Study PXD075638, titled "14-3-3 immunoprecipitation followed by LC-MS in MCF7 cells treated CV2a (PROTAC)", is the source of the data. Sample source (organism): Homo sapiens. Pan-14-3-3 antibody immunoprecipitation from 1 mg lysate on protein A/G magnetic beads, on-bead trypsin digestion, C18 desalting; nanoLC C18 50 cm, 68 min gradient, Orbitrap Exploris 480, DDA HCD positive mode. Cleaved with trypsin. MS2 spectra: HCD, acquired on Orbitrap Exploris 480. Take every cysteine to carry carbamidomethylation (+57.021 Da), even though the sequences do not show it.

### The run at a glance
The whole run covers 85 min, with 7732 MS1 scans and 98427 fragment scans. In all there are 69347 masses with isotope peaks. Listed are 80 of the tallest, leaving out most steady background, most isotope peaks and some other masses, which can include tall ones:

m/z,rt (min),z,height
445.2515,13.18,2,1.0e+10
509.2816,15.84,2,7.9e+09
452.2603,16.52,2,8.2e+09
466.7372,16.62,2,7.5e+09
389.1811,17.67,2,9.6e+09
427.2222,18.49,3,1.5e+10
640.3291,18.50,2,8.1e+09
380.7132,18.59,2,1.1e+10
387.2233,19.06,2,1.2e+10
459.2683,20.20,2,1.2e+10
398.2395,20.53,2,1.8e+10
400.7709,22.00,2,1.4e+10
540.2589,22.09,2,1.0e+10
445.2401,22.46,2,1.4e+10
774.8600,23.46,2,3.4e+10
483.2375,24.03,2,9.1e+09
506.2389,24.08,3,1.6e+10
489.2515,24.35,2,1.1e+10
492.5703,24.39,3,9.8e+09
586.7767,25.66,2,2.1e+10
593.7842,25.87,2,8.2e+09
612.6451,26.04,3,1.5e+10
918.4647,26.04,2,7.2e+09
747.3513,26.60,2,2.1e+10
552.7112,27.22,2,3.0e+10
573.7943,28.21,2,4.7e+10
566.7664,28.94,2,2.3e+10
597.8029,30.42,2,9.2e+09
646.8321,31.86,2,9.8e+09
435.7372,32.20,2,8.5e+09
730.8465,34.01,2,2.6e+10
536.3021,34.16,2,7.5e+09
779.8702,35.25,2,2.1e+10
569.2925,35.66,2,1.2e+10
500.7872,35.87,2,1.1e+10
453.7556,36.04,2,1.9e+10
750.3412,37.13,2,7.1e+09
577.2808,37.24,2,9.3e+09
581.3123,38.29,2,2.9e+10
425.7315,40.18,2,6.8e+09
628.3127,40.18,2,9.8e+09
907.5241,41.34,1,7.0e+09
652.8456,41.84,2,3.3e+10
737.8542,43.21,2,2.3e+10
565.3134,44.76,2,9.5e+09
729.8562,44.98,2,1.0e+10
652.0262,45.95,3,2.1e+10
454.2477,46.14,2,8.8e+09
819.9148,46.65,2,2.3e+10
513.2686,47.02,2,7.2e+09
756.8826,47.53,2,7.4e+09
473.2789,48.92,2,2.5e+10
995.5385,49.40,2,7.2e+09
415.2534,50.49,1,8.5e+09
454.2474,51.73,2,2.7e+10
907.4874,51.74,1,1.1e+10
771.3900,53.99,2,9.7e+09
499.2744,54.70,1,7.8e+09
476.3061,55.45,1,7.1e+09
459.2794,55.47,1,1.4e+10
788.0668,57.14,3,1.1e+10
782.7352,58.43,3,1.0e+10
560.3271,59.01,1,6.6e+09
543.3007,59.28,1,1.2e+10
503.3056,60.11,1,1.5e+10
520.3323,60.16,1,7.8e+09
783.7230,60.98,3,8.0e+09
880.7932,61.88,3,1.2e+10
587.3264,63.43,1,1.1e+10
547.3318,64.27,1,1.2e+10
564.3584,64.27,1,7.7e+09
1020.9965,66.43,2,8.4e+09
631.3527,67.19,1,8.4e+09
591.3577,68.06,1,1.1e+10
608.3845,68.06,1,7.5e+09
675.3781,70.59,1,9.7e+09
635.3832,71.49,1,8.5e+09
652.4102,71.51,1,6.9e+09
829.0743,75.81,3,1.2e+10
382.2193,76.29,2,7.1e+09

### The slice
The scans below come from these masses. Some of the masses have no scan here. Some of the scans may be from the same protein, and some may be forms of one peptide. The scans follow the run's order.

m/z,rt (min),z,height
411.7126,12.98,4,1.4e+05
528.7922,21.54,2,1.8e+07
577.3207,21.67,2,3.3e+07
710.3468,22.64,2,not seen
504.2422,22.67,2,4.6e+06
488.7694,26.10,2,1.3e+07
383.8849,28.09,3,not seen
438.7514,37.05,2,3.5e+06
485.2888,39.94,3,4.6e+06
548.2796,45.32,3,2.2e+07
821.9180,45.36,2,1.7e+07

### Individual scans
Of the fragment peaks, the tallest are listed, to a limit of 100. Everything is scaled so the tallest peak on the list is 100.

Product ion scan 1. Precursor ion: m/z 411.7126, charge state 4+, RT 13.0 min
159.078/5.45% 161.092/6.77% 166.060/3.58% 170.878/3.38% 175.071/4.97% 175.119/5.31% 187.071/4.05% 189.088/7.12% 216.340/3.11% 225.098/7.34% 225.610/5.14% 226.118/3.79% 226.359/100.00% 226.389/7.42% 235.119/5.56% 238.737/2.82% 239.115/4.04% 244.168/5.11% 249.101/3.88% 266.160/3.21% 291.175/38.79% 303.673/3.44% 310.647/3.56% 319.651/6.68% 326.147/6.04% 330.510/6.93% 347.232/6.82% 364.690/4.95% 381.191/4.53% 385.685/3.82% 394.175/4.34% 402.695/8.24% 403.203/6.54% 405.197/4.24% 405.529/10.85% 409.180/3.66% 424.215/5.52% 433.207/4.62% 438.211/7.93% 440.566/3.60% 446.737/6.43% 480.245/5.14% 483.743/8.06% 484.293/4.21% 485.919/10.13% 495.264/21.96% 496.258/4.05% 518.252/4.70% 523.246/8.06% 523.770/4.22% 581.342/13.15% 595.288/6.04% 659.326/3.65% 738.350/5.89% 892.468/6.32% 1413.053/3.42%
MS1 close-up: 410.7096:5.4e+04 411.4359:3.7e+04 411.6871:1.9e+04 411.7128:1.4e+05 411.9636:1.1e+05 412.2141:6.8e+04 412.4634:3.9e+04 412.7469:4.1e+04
Possible sequences:
  STHSNKPSSHPHSLK (almost certain)
From: Protein Shroom3 (SHROOM3, Q8TF72)
Fragment matches: 291.175: y5^2; 495.264: y9^2; 581.342: y5; 485.919: y13^3; 523.246: b10-H2O^2; 189.088: b2; 330.510: y9^3; 347.232: y3; 161.092: a2; 319.651: b6-NH3^2; 446.737: y8^2; 892.468: y8; 326.147: b3; 433.207: b12^3; 484.293: y4

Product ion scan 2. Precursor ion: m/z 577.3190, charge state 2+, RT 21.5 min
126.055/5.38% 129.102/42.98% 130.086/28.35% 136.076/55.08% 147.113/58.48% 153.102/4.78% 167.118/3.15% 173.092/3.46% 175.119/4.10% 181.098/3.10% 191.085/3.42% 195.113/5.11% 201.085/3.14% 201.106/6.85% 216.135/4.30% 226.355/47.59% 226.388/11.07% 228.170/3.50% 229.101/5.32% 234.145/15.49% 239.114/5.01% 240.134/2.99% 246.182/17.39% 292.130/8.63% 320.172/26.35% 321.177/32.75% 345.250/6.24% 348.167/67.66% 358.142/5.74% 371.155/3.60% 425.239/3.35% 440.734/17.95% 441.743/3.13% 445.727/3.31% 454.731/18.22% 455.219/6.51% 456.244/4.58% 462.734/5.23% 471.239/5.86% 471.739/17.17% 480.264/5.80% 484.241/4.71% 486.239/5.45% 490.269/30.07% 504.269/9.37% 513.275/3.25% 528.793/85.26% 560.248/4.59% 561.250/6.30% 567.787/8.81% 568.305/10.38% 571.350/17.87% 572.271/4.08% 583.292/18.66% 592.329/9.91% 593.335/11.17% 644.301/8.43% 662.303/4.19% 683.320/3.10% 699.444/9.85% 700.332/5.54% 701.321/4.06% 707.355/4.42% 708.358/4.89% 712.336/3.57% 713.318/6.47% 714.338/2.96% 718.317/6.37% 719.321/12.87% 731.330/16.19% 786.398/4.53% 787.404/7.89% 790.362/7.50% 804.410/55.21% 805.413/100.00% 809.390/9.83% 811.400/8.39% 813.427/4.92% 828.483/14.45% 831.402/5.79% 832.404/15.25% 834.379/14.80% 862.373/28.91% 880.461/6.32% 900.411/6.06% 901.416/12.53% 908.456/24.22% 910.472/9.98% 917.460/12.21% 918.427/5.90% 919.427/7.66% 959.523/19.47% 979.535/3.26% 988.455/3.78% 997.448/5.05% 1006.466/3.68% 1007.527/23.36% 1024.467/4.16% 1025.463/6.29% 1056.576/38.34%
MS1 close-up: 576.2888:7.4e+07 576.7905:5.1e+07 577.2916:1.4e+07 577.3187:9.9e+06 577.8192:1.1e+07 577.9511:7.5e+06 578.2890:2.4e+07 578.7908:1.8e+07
Possible sequences:
  PPMEKPEVVK (almost certain)
From: Small ribosomal subunit protein uS19 (RPS15, P62841)
Fragment matches: 528.793: y9^2; 147.113: y1; 129.102: y1-H2O; 1056.576: y9; 130.086: y1-NH3; 908.456: b8; 1007.527: b9; 959.523: y8; 583.292: b5; 454.731: b8^2; 571.350: y5; 246.182: y2; 828.483: y7; 699.444: y6; 809.390: b7; 504.269: b9^2; 880.461: a8; 345.250: y3; 480.264: y8^2; 358.142: int. PME; 486.239: int. PMEK; 195.113: b2; 484.241: int. EKPE; 712.336: int. PMEKPE; 228.170: y2-H2O; 425.239: int. PEVV; 445.727: b8-H2O^2; 979.535: a9; 167.118: a2

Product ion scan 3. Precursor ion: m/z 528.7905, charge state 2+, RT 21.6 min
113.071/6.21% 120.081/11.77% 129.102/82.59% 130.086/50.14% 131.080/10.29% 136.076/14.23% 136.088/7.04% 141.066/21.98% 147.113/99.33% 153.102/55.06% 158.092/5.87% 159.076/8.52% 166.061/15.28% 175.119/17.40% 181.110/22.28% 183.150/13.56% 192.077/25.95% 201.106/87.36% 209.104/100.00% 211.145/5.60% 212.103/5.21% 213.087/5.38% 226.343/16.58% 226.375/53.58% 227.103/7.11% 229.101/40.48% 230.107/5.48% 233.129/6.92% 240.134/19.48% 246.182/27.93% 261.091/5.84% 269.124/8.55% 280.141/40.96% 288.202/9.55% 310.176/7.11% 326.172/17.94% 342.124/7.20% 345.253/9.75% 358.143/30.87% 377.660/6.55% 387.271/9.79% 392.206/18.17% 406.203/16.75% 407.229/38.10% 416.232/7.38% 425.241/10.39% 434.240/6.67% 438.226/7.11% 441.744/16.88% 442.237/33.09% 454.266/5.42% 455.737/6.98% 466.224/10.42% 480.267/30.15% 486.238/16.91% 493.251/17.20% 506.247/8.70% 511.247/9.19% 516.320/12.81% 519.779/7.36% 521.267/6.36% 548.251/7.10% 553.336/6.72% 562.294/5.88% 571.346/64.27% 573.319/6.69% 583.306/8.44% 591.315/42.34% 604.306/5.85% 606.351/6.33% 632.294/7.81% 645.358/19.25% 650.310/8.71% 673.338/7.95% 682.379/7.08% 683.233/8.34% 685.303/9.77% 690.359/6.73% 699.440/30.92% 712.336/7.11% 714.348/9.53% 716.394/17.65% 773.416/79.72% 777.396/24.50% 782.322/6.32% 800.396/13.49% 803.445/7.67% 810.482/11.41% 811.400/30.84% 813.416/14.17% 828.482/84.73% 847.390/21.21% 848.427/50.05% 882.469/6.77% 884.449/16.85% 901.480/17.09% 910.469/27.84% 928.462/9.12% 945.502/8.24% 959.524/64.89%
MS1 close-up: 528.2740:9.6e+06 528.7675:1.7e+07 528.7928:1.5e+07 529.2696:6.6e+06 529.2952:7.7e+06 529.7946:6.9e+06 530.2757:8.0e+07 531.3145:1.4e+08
Against scan 2, this peptide measures about 97.06 Da lighter. The peaks in common include that scan's y1, y2, y3, y5, y6, y7, y8 and y8^2. Shifted by that mass, divided by the ion's charge: scan 2's b5 to 486.238 (b4 here), b7 to 712.336 (b6 here), b8 to 811.400 (b7 here), b8^2 to 406.203 (b7^2 here), b9 to 910.469 (b8 here).
Possible sequences:
  PMEKPEVVK (almost certain)
From: Small ribosomal subunit protein uS19 (RPS15, P62841)
Fragment matches: 147.113: y1; 201.106: a2; 828.482: y7; 129.102: y1-H2O; 959.524: y8; 571.346: y5; 130.086: y1-NH3; 229.101: b2; 699.440: y6; 358.143: b3; 811.400: b7; 480.267: y8^2; 246.182: y2; 910.469: b8; 326.172: int. PEV; 486.238: b4; 406.203: b7^2; 425.241: int. PEVV; 345.253: y3; 712.336: b6; 455.737: b8^2; 553.336: y5-H2O; 454.266: int. KPEV

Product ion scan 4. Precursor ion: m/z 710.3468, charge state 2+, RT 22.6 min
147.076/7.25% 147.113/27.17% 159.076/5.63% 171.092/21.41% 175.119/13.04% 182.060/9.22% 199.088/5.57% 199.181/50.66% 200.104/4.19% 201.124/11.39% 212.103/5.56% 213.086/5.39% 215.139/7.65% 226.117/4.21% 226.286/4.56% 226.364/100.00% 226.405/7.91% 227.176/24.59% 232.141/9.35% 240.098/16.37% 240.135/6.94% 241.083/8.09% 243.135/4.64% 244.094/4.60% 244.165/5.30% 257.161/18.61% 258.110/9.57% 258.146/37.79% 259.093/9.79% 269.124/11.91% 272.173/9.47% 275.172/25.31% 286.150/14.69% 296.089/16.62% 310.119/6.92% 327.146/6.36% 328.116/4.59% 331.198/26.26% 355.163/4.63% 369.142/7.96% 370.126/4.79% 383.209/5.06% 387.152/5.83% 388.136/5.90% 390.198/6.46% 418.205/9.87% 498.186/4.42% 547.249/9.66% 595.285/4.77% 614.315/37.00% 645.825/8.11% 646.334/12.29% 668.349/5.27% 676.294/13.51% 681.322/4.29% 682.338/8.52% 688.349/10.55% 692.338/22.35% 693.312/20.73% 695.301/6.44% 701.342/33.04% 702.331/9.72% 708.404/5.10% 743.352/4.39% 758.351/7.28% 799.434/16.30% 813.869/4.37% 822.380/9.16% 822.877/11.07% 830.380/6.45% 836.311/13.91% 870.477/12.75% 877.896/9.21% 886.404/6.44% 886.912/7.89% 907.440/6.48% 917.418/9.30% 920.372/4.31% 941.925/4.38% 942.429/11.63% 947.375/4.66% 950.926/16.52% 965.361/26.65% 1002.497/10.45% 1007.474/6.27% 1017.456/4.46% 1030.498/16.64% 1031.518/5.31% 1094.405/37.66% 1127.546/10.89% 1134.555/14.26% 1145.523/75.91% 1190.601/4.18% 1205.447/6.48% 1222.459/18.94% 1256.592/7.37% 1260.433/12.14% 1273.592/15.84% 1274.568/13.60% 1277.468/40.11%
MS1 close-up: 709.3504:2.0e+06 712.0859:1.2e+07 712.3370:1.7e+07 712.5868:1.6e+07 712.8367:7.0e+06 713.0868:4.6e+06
Possible sequences:
  ERPSSWSSLDQK (almost certain)
From: Protein Shroom3 (SHROOM3, Q8TF72)
Fragment matches: 1145.523: b10; 258.146: y2-NH3; 701.342: p-H2O^2; 147.113: y1; 275.172: y2; 257.161: y2-H2O; 1030.498: b9; 1273.592: b11; 286.150: b2; 1134.555: y10; 269.124: b2-NH3; 1002.497: a9; 917.418: b8; 645.825: y11^2; 390.198: y3; 830.380: b7; 383.209: b3; 743.352: b6

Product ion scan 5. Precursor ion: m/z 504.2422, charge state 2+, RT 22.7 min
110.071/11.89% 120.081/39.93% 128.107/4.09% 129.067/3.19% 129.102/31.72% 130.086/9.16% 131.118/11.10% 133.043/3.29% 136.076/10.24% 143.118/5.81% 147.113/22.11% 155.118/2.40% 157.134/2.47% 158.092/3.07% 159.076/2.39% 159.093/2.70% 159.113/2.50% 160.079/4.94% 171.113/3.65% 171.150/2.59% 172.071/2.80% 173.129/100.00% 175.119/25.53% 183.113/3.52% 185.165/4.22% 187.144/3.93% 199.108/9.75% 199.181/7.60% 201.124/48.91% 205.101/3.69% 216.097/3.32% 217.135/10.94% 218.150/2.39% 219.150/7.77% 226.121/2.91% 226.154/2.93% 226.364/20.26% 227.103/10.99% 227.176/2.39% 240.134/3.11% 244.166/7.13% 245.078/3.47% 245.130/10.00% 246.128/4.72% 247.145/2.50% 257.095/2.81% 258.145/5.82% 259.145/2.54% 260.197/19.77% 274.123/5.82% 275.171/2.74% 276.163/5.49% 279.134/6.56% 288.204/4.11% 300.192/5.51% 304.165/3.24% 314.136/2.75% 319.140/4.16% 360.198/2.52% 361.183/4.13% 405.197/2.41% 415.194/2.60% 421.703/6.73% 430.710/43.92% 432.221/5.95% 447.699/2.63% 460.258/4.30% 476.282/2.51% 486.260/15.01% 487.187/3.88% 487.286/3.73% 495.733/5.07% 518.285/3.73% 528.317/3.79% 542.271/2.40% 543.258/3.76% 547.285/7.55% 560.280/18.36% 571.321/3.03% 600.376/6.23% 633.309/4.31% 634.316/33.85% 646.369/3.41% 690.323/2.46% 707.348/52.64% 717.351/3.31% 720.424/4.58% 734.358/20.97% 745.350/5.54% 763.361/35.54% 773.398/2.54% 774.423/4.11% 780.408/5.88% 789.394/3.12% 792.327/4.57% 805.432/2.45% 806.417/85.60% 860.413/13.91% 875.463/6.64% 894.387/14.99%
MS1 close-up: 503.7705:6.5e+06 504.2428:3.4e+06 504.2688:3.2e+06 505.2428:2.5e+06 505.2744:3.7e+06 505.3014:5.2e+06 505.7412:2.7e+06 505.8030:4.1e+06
Possible sequences:
  FPESSVADR (almost certain)
From: Protein Shroom3 (SHROOM3, Q8TF72)
Fragment matches: 430.710: y8^2; 120.081: immonium F; 763.361: y7; 634.316: y6; 175.119: y1; 860.413: y8; 217.135: a2; 245.130: b2; 547.285: y5; 421.703: y8-H2O^2; 258.145: int. SVA; 745.350: y7-H2O; 495.733: p-NH3^2; 361.183: y3; 240.134: int. SVA-H2O; 158.092: y1-NH3; 314.136: int. PES

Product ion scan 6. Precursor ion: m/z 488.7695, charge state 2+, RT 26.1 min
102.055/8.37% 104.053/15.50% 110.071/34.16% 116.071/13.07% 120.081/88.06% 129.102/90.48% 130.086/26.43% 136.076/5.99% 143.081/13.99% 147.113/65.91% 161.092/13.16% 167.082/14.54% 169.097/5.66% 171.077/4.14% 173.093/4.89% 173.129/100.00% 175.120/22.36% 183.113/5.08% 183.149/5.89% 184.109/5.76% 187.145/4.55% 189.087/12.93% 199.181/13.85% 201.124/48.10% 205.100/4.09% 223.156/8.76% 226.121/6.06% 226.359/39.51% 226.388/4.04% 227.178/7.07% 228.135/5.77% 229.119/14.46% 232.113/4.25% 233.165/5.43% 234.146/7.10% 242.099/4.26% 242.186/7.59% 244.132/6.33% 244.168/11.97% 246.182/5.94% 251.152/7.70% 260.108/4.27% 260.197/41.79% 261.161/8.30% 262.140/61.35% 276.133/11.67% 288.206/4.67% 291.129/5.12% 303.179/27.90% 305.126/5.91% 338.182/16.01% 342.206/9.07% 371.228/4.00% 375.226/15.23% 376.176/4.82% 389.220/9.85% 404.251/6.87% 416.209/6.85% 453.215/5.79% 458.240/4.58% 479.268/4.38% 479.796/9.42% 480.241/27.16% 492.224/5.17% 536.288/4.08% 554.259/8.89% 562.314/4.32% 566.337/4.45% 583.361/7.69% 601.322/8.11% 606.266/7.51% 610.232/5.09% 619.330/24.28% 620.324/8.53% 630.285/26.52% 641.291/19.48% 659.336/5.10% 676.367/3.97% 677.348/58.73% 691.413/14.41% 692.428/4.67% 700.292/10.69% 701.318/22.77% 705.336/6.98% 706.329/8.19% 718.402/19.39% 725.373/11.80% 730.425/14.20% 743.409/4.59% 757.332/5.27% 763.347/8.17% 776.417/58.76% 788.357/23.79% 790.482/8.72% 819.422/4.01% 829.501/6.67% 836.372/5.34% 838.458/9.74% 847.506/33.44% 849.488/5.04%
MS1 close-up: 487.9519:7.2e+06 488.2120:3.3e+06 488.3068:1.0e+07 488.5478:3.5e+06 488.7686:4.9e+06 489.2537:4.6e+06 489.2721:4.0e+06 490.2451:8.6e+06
Possible sequences:
  SLVGSEGLSK (almost certain)
From: B-cell CLL/lymphoma 9-like protein (BCL9L, Q86UU0)
Fragment matches: 173.129: a2; 129.102: y1-H2O; 147.113: y1; 776.417: y8; 677.348: y7; 201.124: b2; 130.086: y1-NH3; 620.324: y6; 102.055: immonium E; 234.146: y2; 404.251: y4; 659.336: y7-H2O; 183.113: b2-H2O
Apparently also in the isolation window: KGVAINFVK (2+, m/z 488.31): 246.182: y2; 583.361: b6; 691.413: y6; 730.425: b7; 790.482: y7; 847.506: y8

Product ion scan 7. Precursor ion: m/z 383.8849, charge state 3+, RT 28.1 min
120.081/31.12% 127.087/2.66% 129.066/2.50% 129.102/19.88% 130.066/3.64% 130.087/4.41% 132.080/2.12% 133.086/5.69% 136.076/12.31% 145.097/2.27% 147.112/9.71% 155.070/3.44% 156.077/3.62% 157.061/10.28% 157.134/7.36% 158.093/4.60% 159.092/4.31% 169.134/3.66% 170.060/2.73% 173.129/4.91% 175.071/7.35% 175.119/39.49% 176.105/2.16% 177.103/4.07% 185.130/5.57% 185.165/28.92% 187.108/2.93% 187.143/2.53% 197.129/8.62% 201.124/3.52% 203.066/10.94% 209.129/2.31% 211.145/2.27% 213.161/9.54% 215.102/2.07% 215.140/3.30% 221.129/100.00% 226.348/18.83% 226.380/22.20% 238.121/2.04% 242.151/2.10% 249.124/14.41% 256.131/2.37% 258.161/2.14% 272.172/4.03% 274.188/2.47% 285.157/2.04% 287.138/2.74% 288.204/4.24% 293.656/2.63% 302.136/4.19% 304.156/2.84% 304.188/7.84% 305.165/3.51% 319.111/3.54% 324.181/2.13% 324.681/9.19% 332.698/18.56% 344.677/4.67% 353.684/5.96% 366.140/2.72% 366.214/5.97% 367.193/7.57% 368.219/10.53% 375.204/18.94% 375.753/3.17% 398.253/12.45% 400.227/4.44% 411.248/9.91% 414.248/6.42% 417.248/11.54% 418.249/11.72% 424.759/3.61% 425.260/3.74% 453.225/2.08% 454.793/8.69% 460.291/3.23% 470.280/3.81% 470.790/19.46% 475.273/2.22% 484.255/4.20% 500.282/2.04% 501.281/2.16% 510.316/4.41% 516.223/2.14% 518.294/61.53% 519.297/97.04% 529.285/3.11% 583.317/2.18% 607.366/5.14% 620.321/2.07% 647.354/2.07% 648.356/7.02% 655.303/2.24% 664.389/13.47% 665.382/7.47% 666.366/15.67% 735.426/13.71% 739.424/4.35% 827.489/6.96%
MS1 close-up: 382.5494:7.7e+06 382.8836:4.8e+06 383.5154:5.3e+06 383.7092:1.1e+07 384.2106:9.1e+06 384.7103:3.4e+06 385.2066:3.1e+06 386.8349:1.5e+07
Possible sequences:
  SDVLAGPVHVR (almost certain)
From: Protein Shroom3 (SHROOM3, Q8TF72)
Fragment matches: 175.119: y1; 332.698: y6^2; 735.426: y7; 664.389: y6; 203.066: b2; 368.219: y7^2; 411.248: y3; 304.188: y5^2; 175.071: a2; 607.366: y5; 158.093: y1-NH3; 510.316: y4; 302.136: b3; 425.260: y8^2 13C; 424.759: y8^2; 274.188: y2

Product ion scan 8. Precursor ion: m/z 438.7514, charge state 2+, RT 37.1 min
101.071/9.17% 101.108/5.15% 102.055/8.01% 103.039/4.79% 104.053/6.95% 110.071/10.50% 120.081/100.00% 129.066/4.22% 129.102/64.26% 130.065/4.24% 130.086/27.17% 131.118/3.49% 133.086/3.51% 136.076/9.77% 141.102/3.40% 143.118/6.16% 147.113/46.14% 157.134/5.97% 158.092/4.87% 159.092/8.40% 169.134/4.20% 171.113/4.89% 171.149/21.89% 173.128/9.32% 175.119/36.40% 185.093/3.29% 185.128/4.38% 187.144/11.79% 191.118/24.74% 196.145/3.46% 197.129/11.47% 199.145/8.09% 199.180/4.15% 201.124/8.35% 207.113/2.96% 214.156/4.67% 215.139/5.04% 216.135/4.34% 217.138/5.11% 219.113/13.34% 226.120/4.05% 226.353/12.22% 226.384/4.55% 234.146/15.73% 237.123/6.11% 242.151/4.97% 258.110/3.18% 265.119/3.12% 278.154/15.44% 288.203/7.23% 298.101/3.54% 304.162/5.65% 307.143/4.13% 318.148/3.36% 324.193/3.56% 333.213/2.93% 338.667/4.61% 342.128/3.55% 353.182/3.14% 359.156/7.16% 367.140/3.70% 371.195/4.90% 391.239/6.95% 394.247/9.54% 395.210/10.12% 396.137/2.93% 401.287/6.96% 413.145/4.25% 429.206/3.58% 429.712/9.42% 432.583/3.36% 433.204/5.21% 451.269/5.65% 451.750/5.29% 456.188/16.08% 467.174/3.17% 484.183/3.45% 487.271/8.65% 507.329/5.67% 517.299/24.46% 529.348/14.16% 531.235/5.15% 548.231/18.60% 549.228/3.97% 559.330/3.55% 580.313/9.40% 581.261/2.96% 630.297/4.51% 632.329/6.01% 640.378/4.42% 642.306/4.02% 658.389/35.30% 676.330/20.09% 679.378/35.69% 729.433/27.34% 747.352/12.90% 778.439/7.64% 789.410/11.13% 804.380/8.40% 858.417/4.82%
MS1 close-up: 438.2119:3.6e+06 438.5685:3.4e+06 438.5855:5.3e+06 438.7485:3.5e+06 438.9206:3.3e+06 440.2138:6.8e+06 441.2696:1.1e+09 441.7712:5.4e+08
Possible sequences:
  FAEQLIR (highly likely)
From: Deoxynucleoside triphosphate triphosphohydrolase SAMHD1 (SAMHD1, Q9Y3Z3)
Fragment matches: 120.081: immonium F; 175.119: y1; 658.389: y5; 729.433: y6; 191.118: a2; 529.348: y4; 219.113: b2; 101.071: immonium Q; 102.055: immonium E; 288.203: y2; 401.287: y3; 371.195: int. EQL; 158.092: y1-NH3; 640.378: y5-H2O; 353.182: int. EQL-H2O
Apparently also in the isolation window: QLVALLKDEER (3+, m/z 438.59): 242.151: b2; 304.162: y2; 433.204: y3; 548.231: y4; 676.330: y5; 789.410: y6

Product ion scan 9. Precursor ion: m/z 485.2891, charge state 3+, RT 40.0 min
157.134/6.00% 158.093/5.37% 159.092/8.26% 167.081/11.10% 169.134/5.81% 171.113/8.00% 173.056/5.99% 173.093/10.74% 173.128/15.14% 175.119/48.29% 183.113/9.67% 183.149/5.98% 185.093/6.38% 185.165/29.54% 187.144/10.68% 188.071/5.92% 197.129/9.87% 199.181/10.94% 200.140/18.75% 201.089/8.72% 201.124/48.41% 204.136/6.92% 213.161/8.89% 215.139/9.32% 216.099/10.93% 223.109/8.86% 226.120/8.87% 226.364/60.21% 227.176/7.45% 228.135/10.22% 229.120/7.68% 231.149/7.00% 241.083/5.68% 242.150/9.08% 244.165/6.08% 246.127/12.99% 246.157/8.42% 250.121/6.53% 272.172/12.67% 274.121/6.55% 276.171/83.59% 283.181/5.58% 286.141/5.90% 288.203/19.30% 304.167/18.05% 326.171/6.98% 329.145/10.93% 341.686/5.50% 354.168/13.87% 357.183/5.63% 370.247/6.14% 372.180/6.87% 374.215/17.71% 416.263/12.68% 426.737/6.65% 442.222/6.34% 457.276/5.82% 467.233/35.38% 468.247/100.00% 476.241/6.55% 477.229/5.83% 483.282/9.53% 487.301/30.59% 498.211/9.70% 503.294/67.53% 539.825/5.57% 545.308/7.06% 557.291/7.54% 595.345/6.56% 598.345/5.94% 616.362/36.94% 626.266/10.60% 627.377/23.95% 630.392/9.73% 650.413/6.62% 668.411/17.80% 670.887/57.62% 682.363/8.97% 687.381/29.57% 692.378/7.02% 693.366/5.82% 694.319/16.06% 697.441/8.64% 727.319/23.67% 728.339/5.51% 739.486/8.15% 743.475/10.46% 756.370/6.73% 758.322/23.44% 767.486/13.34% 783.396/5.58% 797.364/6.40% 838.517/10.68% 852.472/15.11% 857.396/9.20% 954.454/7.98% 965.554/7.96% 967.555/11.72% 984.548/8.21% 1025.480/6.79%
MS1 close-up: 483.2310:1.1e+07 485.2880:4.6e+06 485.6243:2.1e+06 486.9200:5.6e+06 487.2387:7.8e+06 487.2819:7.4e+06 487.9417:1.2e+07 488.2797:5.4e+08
Possible sequences:
  LSLRPTVAELQAR (almost certain)
From: Phosphatase and actin regulator 2 (PHACTR2, O75167)
Fragment matches: 670.887: y12^2; 201.124: b2; 175.119: y1; 487.301: y4; 687.381: y6; 627.377: y11^2; 668.411: b6; 374.215: y3; 173.128: a2; 767.486: b7; 967.555: b9; 838.517: b8; 183.113: b2-H2O; 246.157: y2; 984.548: y9; 739.486: a7; 158.093: y1-NH3

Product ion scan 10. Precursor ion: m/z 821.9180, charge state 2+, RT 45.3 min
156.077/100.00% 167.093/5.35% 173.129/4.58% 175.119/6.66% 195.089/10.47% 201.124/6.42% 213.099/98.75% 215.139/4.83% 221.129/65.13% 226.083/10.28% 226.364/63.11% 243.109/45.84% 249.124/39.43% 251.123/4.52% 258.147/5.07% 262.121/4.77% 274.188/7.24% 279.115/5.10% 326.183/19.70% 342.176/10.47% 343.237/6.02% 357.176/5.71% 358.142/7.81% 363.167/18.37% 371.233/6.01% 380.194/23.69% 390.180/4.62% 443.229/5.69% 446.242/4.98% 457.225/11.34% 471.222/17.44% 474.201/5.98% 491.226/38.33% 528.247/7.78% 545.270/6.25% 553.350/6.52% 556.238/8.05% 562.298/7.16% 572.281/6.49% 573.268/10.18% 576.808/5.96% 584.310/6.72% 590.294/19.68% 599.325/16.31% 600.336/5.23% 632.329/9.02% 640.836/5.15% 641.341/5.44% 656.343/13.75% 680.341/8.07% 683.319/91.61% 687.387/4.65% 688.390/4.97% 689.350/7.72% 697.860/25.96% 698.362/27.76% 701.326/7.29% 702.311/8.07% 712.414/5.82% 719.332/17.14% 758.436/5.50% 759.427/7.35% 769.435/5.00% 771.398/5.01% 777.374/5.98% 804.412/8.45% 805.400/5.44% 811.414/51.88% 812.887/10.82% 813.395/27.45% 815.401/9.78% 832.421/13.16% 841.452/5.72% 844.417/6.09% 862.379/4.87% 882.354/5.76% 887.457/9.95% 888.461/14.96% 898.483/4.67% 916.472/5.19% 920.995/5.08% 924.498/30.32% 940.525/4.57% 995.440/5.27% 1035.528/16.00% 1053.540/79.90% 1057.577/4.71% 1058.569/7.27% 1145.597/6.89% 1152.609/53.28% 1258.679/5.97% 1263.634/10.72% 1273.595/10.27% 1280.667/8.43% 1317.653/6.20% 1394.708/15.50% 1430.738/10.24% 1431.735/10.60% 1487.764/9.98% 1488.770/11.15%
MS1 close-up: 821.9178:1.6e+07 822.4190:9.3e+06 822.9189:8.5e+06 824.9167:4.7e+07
Possible sequences:
  TFNQVEIKPEMIGH (almost certain)
From: Small ribosomal subunit protein uS19 (RPS15, P62841)
Fragment matches: 156.077: y1; 213.099: y2; 683.319: y6; 1053.540: y9; 221.129: a2; 1152.609: y10; 811.414: y7; 243.109: int. NQ; 249.124: b2; 491.226: b4; 924.498: y8; 698.362: y12^2 13C; 697.860: y12^2; 326.183: y3; 590.294: b5; 363.167: b3; 471.222: int. NQVE; 719.332: b6; 1035.528: y9-H2O; 1394.708: y12; 832.421: b7; 457.225: y4; 1488.770: b13 13C; 1263.634: y11-NH3; 1431.735: b12 13C; 195.089: y2-H2O; 342.176: int. NQV; 1430.738: b12; 573.268: b5-NH3; 1487.764: b13; 815.401: b7-NH3; 632.329: y11-NH3^2; 1280.667: y11; 702.311: b6-NH3; 358.142: int. PEM; 528.247: int. PEMIG; 689.350: y12-NH3^2; 701.326: b6-H2O; 562.298: a5; 572.281: b5-H2O; 1317.653: b11; 474.201: b4-NH3; 576.808: y10^2; 357.176: int. QVE; 641.341: y11^2 13C; 640.836: y11^2; 771.398: y13^2; 262.121: int. FN; 1057.577: b9; 390.180: int. FNQ

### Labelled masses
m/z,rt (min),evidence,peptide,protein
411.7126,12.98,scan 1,STHSNKPSSHPHSLK,SHROOM3
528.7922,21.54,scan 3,PMEKPEVVK,RPS15
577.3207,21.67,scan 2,PPMEKPEVVK,RPS15
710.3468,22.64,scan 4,ERPSSWSSLDQK,SHROOM3
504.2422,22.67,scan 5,FPESSVADR,SHROOM3
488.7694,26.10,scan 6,SLVGSEGLSK,BCL9L
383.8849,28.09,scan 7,SDVLAGPVHVR,SHROOM3
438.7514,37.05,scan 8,FAEQLIR,SAMHD1
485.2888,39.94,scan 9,LSLRPTVAELQAR,PHACTR2
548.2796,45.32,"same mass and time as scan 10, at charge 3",TFNQVEIKPEMIGH,RPS15
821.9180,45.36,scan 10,TFNQVEIKPEMIGH,RPS15

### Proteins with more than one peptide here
- Scans 1, 4, 5 and 7: 4 peptides of Protein Shroom3 (SHROOM3, Q8TF72). These scans cover residues 399-410, 590-604, 1049-1057 and 1229-1239 of its 1996 residues.
- Scans 2, 3 and 10: 3 peptides of Small ribosomal subunit protein uS19 (RPS15, P62841). These scans cover residues 68-77 and 101-114 of its 145 residues.